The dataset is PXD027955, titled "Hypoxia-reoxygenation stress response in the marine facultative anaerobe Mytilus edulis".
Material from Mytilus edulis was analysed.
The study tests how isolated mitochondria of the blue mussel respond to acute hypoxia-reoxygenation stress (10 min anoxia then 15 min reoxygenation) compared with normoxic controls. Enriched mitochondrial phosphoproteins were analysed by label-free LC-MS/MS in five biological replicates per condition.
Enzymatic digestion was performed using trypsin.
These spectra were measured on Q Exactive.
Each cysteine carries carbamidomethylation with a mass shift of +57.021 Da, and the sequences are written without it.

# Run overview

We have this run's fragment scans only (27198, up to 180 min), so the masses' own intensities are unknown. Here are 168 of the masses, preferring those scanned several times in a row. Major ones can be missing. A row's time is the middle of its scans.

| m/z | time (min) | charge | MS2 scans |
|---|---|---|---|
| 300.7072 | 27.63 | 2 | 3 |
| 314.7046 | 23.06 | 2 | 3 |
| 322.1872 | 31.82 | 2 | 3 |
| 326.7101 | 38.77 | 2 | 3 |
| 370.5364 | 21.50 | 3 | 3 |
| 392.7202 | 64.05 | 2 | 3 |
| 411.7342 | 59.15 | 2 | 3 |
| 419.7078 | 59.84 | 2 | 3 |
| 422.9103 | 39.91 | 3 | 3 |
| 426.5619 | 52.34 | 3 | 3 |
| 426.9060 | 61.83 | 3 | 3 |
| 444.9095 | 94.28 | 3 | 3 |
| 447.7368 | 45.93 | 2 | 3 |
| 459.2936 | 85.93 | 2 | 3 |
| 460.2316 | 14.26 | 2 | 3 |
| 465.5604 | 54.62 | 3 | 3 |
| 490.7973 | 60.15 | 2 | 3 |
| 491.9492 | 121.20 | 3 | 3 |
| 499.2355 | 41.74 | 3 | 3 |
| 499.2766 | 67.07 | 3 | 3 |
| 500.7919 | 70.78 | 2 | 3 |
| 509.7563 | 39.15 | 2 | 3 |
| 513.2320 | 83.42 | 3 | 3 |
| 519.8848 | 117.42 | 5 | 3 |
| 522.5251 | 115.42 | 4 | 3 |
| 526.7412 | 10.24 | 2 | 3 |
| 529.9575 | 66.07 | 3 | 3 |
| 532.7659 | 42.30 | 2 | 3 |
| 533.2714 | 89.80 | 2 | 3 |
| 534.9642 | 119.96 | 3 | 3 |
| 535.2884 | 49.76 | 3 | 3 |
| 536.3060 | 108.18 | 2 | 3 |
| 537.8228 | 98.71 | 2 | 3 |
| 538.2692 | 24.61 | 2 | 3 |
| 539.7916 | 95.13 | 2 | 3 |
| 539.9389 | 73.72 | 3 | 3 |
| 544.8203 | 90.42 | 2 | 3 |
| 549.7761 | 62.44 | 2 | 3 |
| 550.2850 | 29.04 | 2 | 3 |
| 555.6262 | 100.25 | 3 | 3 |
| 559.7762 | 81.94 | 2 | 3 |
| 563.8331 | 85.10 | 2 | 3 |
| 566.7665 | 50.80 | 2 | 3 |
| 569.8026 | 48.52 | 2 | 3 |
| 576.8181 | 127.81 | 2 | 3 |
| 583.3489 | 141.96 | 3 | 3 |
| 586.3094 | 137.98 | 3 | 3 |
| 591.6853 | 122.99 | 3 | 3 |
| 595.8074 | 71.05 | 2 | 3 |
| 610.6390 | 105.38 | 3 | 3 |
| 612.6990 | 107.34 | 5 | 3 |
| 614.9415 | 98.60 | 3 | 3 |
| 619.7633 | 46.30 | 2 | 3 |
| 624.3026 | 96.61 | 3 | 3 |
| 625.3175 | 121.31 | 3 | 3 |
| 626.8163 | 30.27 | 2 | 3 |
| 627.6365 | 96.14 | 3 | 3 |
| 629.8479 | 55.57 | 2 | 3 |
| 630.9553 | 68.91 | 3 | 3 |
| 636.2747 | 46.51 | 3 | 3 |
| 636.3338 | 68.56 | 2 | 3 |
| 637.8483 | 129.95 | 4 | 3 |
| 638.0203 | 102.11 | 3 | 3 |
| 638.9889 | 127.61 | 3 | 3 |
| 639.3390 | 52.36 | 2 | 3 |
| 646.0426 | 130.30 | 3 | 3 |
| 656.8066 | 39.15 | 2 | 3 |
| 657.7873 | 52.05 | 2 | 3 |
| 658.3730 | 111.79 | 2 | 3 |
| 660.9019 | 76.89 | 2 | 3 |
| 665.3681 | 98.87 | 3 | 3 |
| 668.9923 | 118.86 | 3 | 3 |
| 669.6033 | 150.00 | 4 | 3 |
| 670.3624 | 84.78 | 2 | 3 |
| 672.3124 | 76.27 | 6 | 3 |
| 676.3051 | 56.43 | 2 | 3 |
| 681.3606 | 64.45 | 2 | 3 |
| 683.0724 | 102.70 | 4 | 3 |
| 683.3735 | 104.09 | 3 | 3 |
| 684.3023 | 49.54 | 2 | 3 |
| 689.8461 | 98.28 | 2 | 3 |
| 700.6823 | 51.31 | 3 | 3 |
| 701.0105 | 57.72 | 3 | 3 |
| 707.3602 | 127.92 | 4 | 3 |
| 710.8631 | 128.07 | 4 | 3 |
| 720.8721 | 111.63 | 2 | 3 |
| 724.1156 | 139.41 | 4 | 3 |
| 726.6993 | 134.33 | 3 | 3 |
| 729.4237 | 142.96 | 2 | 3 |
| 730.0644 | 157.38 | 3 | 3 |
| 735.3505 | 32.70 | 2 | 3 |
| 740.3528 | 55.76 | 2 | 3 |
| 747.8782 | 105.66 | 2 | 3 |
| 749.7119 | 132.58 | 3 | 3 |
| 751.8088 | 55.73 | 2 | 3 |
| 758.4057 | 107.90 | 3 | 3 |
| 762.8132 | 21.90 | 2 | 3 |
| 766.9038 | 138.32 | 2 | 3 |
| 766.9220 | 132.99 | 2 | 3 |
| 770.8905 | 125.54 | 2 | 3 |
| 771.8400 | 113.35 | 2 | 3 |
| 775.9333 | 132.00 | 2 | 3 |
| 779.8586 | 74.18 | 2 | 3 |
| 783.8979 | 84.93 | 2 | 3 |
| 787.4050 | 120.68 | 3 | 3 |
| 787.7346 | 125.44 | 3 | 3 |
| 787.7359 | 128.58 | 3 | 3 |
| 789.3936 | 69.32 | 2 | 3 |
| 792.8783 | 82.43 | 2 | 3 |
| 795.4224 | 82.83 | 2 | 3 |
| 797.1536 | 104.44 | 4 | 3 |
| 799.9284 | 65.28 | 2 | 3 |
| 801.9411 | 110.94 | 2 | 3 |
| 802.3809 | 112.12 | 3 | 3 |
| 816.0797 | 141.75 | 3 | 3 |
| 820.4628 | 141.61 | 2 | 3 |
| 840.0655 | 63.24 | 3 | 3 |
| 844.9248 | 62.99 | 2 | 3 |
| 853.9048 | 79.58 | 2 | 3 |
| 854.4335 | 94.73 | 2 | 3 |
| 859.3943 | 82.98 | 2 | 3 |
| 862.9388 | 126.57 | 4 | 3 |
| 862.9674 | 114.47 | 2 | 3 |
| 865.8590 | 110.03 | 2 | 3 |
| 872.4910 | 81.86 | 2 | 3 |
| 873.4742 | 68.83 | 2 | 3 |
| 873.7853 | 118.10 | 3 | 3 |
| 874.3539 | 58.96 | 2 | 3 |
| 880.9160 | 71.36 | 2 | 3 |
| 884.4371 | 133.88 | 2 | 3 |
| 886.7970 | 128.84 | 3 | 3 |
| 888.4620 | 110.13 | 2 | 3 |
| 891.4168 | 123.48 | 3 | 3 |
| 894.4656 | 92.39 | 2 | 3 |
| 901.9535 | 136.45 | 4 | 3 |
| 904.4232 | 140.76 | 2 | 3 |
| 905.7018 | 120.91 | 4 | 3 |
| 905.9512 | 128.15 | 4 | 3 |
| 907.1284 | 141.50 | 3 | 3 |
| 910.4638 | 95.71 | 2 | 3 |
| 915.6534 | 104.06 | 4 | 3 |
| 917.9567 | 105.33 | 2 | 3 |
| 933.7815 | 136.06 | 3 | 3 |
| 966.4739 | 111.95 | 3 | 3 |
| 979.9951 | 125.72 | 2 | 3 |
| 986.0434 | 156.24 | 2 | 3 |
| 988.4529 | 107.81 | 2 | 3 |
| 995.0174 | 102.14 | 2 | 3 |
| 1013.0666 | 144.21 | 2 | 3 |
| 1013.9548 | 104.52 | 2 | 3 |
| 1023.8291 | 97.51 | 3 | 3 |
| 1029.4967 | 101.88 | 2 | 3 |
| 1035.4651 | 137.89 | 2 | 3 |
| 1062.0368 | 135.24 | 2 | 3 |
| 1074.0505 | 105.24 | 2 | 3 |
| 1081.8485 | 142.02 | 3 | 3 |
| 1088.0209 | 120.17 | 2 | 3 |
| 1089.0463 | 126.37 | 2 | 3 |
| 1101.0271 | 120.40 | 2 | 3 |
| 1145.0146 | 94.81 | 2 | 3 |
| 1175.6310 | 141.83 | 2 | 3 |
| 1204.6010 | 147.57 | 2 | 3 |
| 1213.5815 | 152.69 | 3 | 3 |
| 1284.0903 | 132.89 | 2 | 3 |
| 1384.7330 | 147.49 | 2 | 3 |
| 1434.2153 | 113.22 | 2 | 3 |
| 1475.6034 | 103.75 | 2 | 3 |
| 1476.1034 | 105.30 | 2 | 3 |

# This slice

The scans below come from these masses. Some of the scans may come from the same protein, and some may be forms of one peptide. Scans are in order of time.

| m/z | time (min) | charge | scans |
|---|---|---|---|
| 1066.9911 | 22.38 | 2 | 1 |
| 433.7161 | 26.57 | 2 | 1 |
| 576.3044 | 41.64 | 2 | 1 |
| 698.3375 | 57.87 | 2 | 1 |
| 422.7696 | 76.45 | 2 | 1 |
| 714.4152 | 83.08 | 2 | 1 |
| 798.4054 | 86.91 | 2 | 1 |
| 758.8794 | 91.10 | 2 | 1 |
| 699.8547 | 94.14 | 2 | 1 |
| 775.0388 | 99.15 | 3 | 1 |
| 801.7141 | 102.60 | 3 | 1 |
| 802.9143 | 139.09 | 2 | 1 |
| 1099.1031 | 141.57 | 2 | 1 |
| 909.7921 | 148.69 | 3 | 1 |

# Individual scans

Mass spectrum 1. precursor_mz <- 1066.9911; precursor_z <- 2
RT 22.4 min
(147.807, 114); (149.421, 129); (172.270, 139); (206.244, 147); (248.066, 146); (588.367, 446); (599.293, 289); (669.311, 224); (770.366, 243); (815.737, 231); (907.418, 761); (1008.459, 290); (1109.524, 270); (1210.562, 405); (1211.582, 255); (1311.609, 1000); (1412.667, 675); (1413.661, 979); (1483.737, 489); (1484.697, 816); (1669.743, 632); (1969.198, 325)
Fragment matches: 669.311 y5; 770.366 y6; 907.418 y7; 1008.459 y8; 1109.524 y9; 1210.562 y10; 1311.609 y11; 1412.667 y12; 1413.661 y12+i
Likeliest peptide: STTSSGGAATTTTTHTTYETR selected as M+1
Confidence: 0.90
Next best: none close

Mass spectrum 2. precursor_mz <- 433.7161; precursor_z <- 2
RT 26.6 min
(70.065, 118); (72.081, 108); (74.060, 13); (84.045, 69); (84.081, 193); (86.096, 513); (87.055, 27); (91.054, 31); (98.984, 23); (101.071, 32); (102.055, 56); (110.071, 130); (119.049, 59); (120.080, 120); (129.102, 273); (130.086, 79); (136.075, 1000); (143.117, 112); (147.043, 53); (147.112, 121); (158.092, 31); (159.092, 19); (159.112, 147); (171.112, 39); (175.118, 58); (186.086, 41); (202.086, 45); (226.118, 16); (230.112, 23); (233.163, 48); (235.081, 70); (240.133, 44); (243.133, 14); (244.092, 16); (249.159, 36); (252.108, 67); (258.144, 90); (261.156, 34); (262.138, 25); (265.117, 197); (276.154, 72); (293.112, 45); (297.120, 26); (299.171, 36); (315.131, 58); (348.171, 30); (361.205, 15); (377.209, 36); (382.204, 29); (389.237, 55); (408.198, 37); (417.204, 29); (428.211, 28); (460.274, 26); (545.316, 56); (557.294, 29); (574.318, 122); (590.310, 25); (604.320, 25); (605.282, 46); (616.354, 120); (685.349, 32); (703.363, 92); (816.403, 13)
Fragment matches: 147.112 y1; 276.154 y2; 389.237 y3; 460.274 y4; 574.318 y5; 703.363 y6; 293.112 b2; 129.102 y1-H2O; 130.086 y1-NH3; 258.144 y2-H2O; 557.294 y5-NH3; 685.349 y6-H2O; 265.117 a2; 158.092 int. NA-CO; 186.086 int. NA; 243.133 int. LE; 244.092 int. EN; 297.120 int. ENA-H2O; 299.171 int. NAL; 315.131 int. ENA; 428.211 int. ENAL; 84.045 immonium E-H2O; 84.081 immonium K-NH3; 86.096 immonium L/I; 87.055 immonium N; 102.055 immonium E; 136.075 immonium Y
Likeliest peptide: YENALEK
Confidence: 0.99
Next best: none close

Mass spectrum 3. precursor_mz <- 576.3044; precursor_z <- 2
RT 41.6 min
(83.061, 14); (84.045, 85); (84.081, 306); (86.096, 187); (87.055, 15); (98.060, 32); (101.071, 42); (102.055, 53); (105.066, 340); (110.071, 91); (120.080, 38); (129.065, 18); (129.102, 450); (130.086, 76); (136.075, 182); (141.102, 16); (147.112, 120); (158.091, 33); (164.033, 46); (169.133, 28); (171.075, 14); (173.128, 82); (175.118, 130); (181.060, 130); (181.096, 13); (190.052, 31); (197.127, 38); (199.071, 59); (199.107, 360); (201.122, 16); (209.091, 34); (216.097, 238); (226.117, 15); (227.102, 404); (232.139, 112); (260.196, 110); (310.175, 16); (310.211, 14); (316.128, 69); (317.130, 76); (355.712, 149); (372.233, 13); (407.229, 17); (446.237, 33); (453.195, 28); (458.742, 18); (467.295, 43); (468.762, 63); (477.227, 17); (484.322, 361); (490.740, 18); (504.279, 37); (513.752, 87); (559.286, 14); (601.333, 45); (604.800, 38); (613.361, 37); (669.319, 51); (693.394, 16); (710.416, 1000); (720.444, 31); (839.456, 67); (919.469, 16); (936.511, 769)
Fragment matches: 175.118 y1; 484.322 y4; 613.361 y5; 710.416 y6; 355.712 y6(2+); 839.456 y7; 936.511 y8; 468.762 y8(2+); 216.097 b2; 158.091 y1-NH3; 467.295 y4-NH3; 693.394 y6-NH3; 199.071 b2-NH3; 169.133 int. PV-CO; 197.127 int. PV; 199.107 int. PE-CO; 209.091 int. PE-H2O; 226.117 int. QP; 227.102 int. PE; 310.211 int. PVI; 453.195 int. PEPE; 84.045 immonium E-H2O; 86.096 immonium L/I; 101.071 immonium Q; 102.055 immonium E
Likeliest peptide: SQPEPEPVIR
Confidence: 0.99
Next best: none close

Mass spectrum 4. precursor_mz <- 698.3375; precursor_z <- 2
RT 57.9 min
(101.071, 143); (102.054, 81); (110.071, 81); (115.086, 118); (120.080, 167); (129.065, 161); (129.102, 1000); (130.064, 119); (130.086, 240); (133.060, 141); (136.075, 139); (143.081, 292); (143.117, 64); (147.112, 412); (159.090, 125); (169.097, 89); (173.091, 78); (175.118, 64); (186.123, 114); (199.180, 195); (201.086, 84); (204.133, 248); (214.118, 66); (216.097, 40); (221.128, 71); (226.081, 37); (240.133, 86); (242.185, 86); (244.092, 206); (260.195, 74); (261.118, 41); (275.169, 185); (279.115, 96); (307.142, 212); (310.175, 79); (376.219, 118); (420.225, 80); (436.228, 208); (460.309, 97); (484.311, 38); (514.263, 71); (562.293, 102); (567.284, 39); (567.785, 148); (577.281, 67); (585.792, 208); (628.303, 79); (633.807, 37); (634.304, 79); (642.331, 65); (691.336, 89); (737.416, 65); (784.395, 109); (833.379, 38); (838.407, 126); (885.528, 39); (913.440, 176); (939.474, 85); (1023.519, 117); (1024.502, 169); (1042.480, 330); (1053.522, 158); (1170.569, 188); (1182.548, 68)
Fragment matches: 147.112 y1; 260.195 y2; 460.309 y4; 737.416 y6; 939.474 y8; 1053.522 y9; 1182.548 y10; 143.081 b2; 214.118 b3; 129.102 y1-H2O; 130.086 y1-NH3; 242.185 y2-H2O; 115.086 a2; 186.123 a3; 102.054 immonium E; 136.075 immonium Y
Likeliest peptide: AAAENSDNYSLIK
Confidence: 0.98
Next best: none close
Further peaks fit a co-eluting peptide: GADQGKFEWTAGK, charge 2, m/z 697.84; its peaks: 129.065 b2; 204.133 y2; 244.092 b3; 275.169 y3; 376.219 y4; 562.293 y5; 691.336 y6; 833.379 b8; 838.407 y7; 1023.519 y9

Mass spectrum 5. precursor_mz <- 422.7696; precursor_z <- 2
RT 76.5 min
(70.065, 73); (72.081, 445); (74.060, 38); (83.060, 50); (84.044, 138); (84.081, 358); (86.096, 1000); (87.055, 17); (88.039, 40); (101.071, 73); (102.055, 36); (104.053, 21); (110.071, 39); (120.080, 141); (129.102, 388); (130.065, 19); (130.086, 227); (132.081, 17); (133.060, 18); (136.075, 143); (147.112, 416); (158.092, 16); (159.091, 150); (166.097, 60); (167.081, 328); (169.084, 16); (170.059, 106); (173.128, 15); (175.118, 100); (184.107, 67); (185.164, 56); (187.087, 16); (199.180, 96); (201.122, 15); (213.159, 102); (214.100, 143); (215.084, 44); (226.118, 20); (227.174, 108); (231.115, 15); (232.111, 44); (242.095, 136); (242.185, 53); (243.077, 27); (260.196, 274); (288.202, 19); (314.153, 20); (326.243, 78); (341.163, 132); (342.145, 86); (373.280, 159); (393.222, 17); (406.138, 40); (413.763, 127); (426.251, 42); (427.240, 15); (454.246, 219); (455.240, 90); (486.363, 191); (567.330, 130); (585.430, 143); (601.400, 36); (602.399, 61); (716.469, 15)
Fragment matches: 147.112 y1; 260.196 y2; 373.280 y3; 486.363 y4; 585.430 y5; 716.469 y6; 129.102 y1-H2O; 130.086 y1-NH3; 242.185 y2-H2O; 242.095 b2-H2O; 243.077 b2-NH3; 341.163 b3-H2O; 342.145 b3-NH3; 454.246 b4-H2O; 567.330 b5-H2O; 101.071 a1; 232.111 a2; 413.763 prec-H2O(2+); 185.164 int. VL-CO; 199.180 int. LL-CO; 213.159 int. VL; 227.174 int. LL; 231.115 int. MV; 326.243 int. VLL; 72.081 immonium V; 84.044 immonium Q-NH3; 84.081 immonium K-NH3; 86.096 immonium L/I; 104.053 immonium M
Likeliest peptide: QMVLLLK
Confidence: 0.99
Next best: none close

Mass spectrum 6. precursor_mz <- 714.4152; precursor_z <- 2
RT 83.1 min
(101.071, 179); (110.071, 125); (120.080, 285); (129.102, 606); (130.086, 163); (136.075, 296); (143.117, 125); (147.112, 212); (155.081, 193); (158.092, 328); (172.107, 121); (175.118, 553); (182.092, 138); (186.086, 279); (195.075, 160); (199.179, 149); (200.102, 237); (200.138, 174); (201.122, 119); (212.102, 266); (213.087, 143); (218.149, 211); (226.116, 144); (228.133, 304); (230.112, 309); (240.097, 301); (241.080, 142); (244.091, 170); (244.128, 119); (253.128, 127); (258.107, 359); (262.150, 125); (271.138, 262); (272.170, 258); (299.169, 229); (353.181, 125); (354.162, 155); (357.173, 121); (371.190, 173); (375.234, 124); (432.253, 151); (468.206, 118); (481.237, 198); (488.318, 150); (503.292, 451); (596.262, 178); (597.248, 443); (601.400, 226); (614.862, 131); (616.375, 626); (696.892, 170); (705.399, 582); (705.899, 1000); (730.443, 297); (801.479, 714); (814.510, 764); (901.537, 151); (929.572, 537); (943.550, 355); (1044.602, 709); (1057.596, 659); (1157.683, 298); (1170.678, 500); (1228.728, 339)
Fragment matches: 175.118 y1; 262.150 y2; 375.234 y3; 488.318 y4; 601.400 y5; 730.443 y6; 801.479 y7; 929.572 y8; 1044.602 y9; 1157.683 y10; 1228.728 y11; 614.862 y11(2+); 200.102 b2; 271.138 b3; 158.092 y1-NH3; 182.092 b2-H2O; 253.128 b3-H2O; 481.237 b5-H2O; 101.071 a1; 172.107 a2; 705.399 prec-H2O(2+); 705.899 prec-NH3(2+); 200.138 int. KA; 201.122 int. LS; 244.128 int. DK; 371.190 int. AALD
Likeliest peptide: QAALDKAELLLSR
Confidence: 0.99
Next best: none close

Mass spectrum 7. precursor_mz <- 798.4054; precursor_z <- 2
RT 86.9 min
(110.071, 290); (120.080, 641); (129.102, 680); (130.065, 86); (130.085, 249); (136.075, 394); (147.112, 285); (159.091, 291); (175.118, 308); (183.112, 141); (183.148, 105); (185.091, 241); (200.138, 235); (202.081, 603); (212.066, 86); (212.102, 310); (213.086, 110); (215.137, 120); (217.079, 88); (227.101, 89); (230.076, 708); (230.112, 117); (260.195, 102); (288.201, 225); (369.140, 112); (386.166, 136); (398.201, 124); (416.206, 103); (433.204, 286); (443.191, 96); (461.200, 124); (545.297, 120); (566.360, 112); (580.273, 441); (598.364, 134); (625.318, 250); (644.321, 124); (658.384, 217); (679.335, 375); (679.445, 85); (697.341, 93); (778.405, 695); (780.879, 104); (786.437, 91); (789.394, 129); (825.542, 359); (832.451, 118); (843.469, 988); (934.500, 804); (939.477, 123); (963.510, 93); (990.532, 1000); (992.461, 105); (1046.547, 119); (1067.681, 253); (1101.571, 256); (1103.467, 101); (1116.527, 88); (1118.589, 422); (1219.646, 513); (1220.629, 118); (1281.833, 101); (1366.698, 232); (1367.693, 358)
Fragment matches: 175.118 y1; 288.201 y2; 545.297 y4; 658.384 y5; 786.437 y6; 843.469 y7; 990.532 y8; 1118.589 y9; 1219.646 y10; 1366.698 y11; 230.112 b2; 1101.571 y9-NH3; 212.102 b2-H2O; 213.086 b2-NH3; 461.200 b4-NH3; 120.080 immonium F; 1367.693 y11+i
Likeliest peptide: QTFTQFGQIQEIR
Confidence: 0.90
Next best: none close

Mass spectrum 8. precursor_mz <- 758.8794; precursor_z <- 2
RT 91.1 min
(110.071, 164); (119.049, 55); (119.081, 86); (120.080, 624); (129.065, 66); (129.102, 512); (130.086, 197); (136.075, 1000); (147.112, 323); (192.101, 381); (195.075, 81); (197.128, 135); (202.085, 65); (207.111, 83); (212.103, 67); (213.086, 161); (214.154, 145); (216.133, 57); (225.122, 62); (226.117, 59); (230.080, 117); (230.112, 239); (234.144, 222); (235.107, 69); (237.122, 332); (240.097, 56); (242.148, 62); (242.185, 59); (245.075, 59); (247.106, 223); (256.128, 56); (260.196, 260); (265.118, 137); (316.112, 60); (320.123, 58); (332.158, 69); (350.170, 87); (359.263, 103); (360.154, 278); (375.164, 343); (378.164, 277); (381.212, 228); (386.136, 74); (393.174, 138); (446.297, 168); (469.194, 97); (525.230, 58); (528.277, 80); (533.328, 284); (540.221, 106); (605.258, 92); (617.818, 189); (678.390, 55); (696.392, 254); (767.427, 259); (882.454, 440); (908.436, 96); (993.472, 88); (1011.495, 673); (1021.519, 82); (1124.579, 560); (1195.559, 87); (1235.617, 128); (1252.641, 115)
Fragment matches: 147.112 y1; 260.196 y2; 359.263 y3; 446.297 y4; 533.328 y5; 696.392 y6; 767.427 y7; 882.454 y8; 1011.495 y9; 1124.579 y10; 1252.641 y11; 265.118 b2; 393.174 b3; 129.102 y1-H2O; 130.086 y1-NH3; 242.185 y2-H2O; 1235.617 y11-NH3; 617.818 y11-H2O(2+); 247.106 b2-H2O; 375.164 b3-H2O; 237.122 a2; 207.111 int. AY-CO; 212.103 int. TQ-H2O; 214.154 int. QL-CO; 230.112 int. TQ; 235.107 int. AY; 242.148 int. QL; 245.075 int. ED; 316.112 int. EDA; 136.075 immonium Y
Likeliest peptide: YTQLEDAYSSVIK
Confidence: 0.99
Next best: none close

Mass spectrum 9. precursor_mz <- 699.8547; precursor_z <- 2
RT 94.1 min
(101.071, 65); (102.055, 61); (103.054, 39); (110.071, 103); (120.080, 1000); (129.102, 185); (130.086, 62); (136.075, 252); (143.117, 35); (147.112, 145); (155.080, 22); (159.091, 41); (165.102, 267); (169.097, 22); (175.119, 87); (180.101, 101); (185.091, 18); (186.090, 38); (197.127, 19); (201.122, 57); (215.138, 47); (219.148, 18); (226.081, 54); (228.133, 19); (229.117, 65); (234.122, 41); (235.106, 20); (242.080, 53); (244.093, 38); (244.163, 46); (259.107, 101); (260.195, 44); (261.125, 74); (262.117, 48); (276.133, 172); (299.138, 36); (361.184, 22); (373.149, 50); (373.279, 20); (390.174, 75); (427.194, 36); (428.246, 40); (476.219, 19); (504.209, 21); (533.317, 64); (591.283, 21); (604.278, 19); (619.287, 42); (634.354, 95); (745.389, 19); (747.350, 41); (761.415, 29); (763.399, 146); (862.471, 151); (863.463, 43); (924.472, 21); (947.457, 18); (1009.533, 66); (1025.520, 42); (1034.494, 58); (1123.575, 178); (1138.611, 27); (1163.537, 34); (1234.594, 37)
Fragment matches: 147.112 y1; 260.195 y2; 373.279 y3; 634.354 y5; 763.399 y6; 862.471 y7; 1009.533 y8; 1123.575 y9; 276.133 b2; 390.174 b3; 129.102 y1-H2O; 130.086 y1-NH3; 745.389 y6-H2O; 259.107 b2-NH3; 373.149 b3-NH3; 619.287 b5-NH3; 1234.594 b10-H2O; 201.122 int. VE-CO; 229.117 int. VE; 234.122 int. NF-CO; 262.117 int. NF; 361.184 int. NFV; 504.209 int. ETCL; 101.071 immonium Q; 102.055 immonium E; 120.080 immonium F
Likeliest peptide: FQNFVETCLIK
Confidence: 0.99
Next best: none close

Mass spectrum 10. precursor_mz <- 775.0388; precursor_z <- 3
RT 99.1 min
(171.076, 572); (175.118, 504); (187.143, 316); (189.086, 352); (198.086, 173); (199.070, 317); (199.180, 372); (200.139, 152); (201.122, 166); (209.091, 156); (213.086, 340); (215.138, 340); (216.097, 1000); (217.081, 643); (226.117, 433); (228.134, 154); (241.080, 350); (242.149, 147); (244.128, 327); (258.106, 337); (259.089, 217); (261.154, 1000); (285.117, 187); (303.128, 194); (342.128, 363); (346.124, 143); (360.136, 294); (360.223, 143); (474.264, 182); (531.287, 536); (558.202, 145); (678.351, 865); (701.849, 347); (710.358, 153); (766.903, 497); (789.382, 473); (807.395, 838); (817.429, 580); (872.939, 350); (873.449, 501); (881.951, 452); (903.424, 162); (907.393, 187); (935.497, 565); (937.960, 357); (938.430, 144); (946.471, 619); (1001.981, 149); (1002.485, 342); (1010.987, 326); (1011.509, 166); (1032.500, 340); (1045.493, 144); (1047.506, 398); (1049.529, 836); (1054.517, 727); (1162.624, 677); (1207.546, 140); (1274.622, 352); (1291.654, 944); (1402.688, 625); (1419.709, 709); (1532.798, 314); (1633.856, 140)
Fragment matches: 261.154 y2; 360.223 y3; 474.264 y4; 531.287 y5; 678.351 y6; 807.395 y7; 935.497 y8; 1049.529 y9; 1162.624 y10; 1291.654 y11; 1419.709 y12; 710.358 y12(2+); 1532.798 y13; 766.903 y13(2+); 1633.856 y14; 817.429 y14(2+); 881.951 y15(2+); 946.471 y16(2+); 1010.987 y17(2+); 1054.517 y18(2+); 216.097 b3; 303.128 b4; 244.128 y2-NH3; 789.382 y7-H2O; 1032.500 y9-NH3; 1274.622 y11-NH3; 1402.688 y12-NH3; 701.849 y12-NH3(2+); 872.939 y15-H2O(2+); 873.449 y15-NH3(2+); 937.960 y16-NH3(2+); 1001.981 y17-H2O(2+); 1002.485 y17-NH3(2+); 1045.493 y18-H2O(2+); 198.086 b3-H2O; 285.117 b4-H2O; 187.143 int. TL-CO; 189.086 int. SE-CO; 199.070 int. SE-H2O; 200.139 int. LN-CO; 215.138 int. TL; 217.081 int. SE; 228.134 int. LN; 241.080 int. EE-H2O; 242.149 int. LQ; 258.106 int. QE; 259.089 int. EE; 342.128 int. EET-H2O; 346.124 int. SEE; 360.136 int. EET
Likeliest peptide: SGASEEETLQELNKEFGNVNK
Confidence: 0.99
Next best: none close

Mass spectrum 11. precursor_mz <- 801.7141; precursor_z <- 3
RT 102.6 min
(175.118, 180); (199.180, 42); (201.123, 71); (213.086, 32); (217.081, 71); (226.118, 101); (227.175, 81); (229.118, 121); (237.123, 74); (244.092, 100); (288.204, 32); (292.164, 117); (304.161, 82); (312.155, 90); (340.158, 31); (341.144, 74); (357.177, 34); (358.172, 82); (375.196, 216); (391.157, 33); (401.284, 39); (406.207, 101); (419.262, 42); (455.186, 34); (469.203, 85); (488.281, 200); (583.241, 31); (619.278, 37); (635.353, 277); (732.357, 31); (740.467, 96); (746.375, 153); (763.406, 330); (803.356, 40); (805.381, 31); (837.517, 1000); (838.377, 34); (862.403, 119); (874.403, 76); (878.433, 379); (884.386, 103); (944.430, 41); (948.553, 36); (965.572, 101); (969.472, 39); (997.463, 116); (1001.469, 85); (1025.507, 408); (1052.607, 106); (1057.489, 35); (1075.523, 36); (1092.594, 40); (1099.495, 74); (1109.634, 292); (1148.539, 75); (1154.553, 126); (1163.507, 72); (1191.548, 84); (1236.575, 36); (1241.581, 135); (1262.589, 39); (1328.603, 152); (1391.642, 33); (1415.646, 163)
Fragment matches: 175.118 y1; 304.161 y2; 375.196 y3; 488.281 y4; 635.353 y5; 763.406 y6; 878.433 y7; 1025.507 y8; 1154.553 y9; 1241.581 y10; 1328.603 y11; 1415.646 y12; 292.164 b2; 406.207 b3; 874.403 b7; 884.386 b15(2+); 358.172 y3-NH3; 746.375 y6-NH3; 969.472 b8-H2O; 1057.489 b9-NH3; 201.123 int. LS; 217.081 int. SE; 226.118 int. PQ; 244.092 int. QD; 340.158 int. NPQ; 341.144 int. PQD; 357.177 int. DQL; 391.157 int. FDQ; 455.186 int. NPQD; 469.203 int. PQDQ
Likeliest peptide: YKNPQDQLSSSEFDQFLAER selected as M+1
Confidence: 0.99
Next best: none close

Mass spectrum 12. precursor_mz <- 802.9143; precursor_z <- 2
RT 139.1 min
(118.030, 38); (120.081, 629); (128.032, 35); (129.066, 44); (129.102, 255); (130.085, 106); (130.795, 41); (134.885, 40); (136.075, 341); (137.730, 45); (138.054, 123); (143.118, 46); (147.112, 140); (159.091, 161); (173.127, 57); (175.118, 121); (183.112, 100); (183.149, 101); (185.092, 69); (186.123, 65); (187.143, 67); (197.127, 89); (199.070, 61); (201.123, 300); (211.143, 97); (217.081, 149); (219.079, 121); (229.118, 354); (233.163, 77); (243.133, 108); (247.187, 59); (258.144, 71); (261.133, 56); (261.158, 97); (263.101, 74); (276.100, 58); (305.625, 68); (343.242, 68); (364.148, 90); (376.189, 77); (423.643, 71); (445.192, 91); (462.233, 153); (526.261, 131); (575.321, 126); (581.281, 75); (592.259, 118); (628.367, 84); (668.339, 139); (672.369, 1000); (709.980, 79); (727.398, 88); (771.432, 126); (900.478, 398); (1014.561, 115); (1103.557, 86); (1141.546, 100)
Fragment matches: 147.112 y1; 462.233 y3; 575.321 y4; 672.369 y5; 771.432 y6; 900.478 y7; 229.118 b2; 445.192 b4; 592.259 b5; 129.102 y1-H2O; 130.085 y1-NH3; 258.144 y2-H2O; 201.123 a2; 183.149 int. PL-CO; 197.127 int. VP; 199.070 int. DT-H2O; 211.143 int. PL; 217.081 int. DT; 233.163 int. FI-CO; 243.133 int. IE; 261.158 int. FI; 263.101 int. DF; 364.148 int. TDF; 526.261 int. PLWE; 120.081 immonium F; 159.091 immonium W
Likeliest peptide: LDTDFIEVPLWEK
Confidence: 0.99
Next best: none close

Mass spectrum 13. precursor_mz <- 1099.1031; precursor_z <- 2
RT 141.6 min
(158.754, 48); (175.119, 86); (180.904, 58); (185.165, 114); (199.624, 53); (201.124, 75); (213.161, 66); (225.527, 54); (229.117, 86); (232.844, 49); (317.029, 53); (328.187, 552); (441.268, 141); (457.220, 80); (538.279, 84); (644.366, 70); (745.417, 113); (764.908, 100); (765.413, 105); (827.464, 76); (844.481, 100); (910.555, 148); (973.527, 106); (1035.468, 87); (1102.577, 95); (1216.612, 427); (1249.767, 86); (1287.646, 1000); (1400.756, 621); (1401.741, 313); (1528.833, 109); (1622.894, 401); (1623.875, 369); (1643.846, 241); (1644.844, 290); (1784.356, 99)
Fragment matches: 175.119 y1; 644.366 y5; 745.417 y6; 844.481 y7; 973.527 y8; 1102.577 y9; 1216.612 y10; 1287.646 y11; 1400.756 y12; 1528.833 y13; 764.908 y13(2+); 1643.846 y14; 213.161 b2; 328.187 b3; 441.268 b4; 910.555 b8; 827.464 y7-NH3; 185.165 a2; 201.124 int. VT; 229.117 int. DL; 765.413 y13(2+)+i; 1644.844 y14+i
Likeliest peptide: LVDLLDKIANEEVTNELLR
Confidence: 0.99
Next best: none close

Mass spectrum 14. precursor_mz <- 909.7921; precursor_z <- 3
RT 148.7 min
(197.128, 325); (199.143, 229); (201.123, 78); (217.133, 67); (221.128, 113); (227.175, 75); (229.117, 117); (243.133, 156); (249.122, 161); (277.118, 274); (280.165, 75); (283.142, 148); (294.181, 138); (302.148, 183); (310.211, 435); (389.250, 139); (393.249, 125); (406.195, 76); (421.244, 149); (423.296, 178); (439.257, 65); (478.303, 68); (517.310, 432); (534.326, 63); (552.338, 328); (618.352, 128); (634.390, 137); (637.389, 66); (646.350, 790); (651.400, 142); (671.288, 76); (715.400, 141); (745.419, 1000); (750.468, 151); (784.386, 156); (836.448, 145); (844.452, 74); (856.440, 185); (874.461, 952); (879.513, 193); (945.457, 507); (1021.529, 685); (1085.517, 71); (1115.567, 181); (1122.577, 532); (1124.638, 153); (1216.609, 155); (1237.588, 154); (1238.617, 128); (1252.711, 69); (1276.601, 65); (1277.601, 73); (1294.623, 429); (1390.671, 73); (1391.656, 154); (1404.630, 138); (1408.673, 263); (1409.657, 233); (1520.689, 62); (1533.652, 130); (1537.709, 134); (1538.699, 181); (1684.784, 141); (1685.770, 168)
Fragment matches: 389.250 y3; 517.310 y4; 646.350 y5; 745.419 y6; 874.461 y7; 1021.529 y8; 1122.577 y9; 1294.623 y11; 1408.673 y12; 1537.709 y13; 1684.784 y14; 199.143 b2; 637.389 b6; 750.468 b7; 879.513 b8; 1277.601 y11-NH3; 1520.689 y13-NH3; 197.128 int. PV; 201.123 int. VE-CO; 221.128 int. TF-CO; 227.175 int. LL; 229.117 int. VE; 243.133 int. LE; 249.122 int. TF; 277.118 int. FE; 310.211 int. PVL; 406.195 int. LEY; 423.296 int. PVLL; 439.257 int. EPVL; 552.338 int. PVLLE; 715.400 int. PVLLEY; 1538.699 y13+i
Likeliest peptide: VVEPVLLEYFENGDTFEVEQTLR selected as M+1
Confidence: 0.90
Next best: VVEPVLLEYFEN[Deamidated]GDTFEVEQTLR (prob. 0.05)
Deamidation and a 13C precursor both add about 1 Da.

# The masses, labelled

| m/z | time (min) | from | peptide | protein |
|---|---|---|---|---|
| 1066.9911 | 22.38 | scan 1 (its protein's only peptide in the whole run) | STTSSGGAATTTTTHTTYETR selected as M+1 | C2H2-type domain-containing protein (A0A8S3QA88) (rests on one peptide) |
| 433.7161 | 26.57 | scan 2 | YENALEK | Glutathione S-transferase omega (A0A8S3TAG4) |
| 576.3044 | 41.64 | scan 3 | SQPEPEPVIR | TOM1-like protein 2,Target of Myb protein 1,TOM1-like protein 1 (A0A8S3UB76) |
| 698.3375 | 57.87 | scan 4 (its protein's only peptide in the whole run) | AAAENSDNYSLIK | Ig-like domain-containing protein (A0A8S3VIC8) (rests on one peptide) |
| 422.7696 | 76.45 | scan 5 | QMVLLLK | Programmed cell death protein 4 (A0A8S3T5C1) |
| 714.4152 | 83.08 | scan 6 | QAALDKAELLLSR | Programmed cell death protein 4 (A0A8S3T5C1) |
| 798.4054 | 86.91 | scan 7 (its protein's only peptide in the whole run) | QTFTQFGQIQEIR | TIA1 (A0A8S3U8M9) (rests on one peptide) |
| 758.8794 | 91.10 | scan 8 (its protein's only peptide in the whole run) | YTQLEDAYSSVIK | CTP synthase (glutamine hydrolyzing) (A0A8S3UUJ9) (rests on one peptide) |
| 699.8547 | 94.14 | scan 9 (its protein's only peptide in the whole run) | FQNFVETCLIK | non-specific serine/threonine protein kinase (A0A8S3VGS3) (rests on one peptide) |
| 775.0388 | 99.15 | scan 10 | SGASEEETLQELNKEFGNVNK | TOM1-like protein 2,Target of Myb protein 1,TOM1-like protein 1 (A0A8S3UB76) |
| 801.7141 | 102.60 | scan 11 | YKNPQDQLSSSEFDQFLAER selected as M+1 | TOM1-like protein 2,Target of Myb protein 1,TOM1-like protein 1 (A0A8S3UB76) |
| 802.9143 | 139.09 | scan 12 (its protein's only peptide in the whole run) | LDTDFIEVPLWEK | SLC32A (A0A8S3SLH5) (rests on one peptide) |
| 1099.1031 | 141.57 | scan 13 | LVDLLDKIANEEVTNELLR | TOM1-like protein 2,Target of Myb protein 1,TOM1-like protein 1 (A0A8S3UB76) |
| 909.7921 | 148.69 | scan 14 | VVEPVLLEYFENGDTFEVEQTLR selected as M+1 | Programmed cell death protein 4 (A0A8S3T5C1) |

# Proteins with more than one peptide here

- Scans 3, 10, 11 and 13: 4 peptides of TOM1-like protein 2,Target of Myb protein 1,TOM1-like protein 1 (MEDL_52278, A0A8S3UB76). These scans cover residues 171-180, 264-282, 421-441 and 467-486 of its 523 residues.
- Scans 5, 6 and 14: 3 peptides of Programmed cell death protein 4 (MEDL_41534, A0A8S3T5C1). These scans cover residues 201-223, 327-339 and 365-371 of its 524 residues.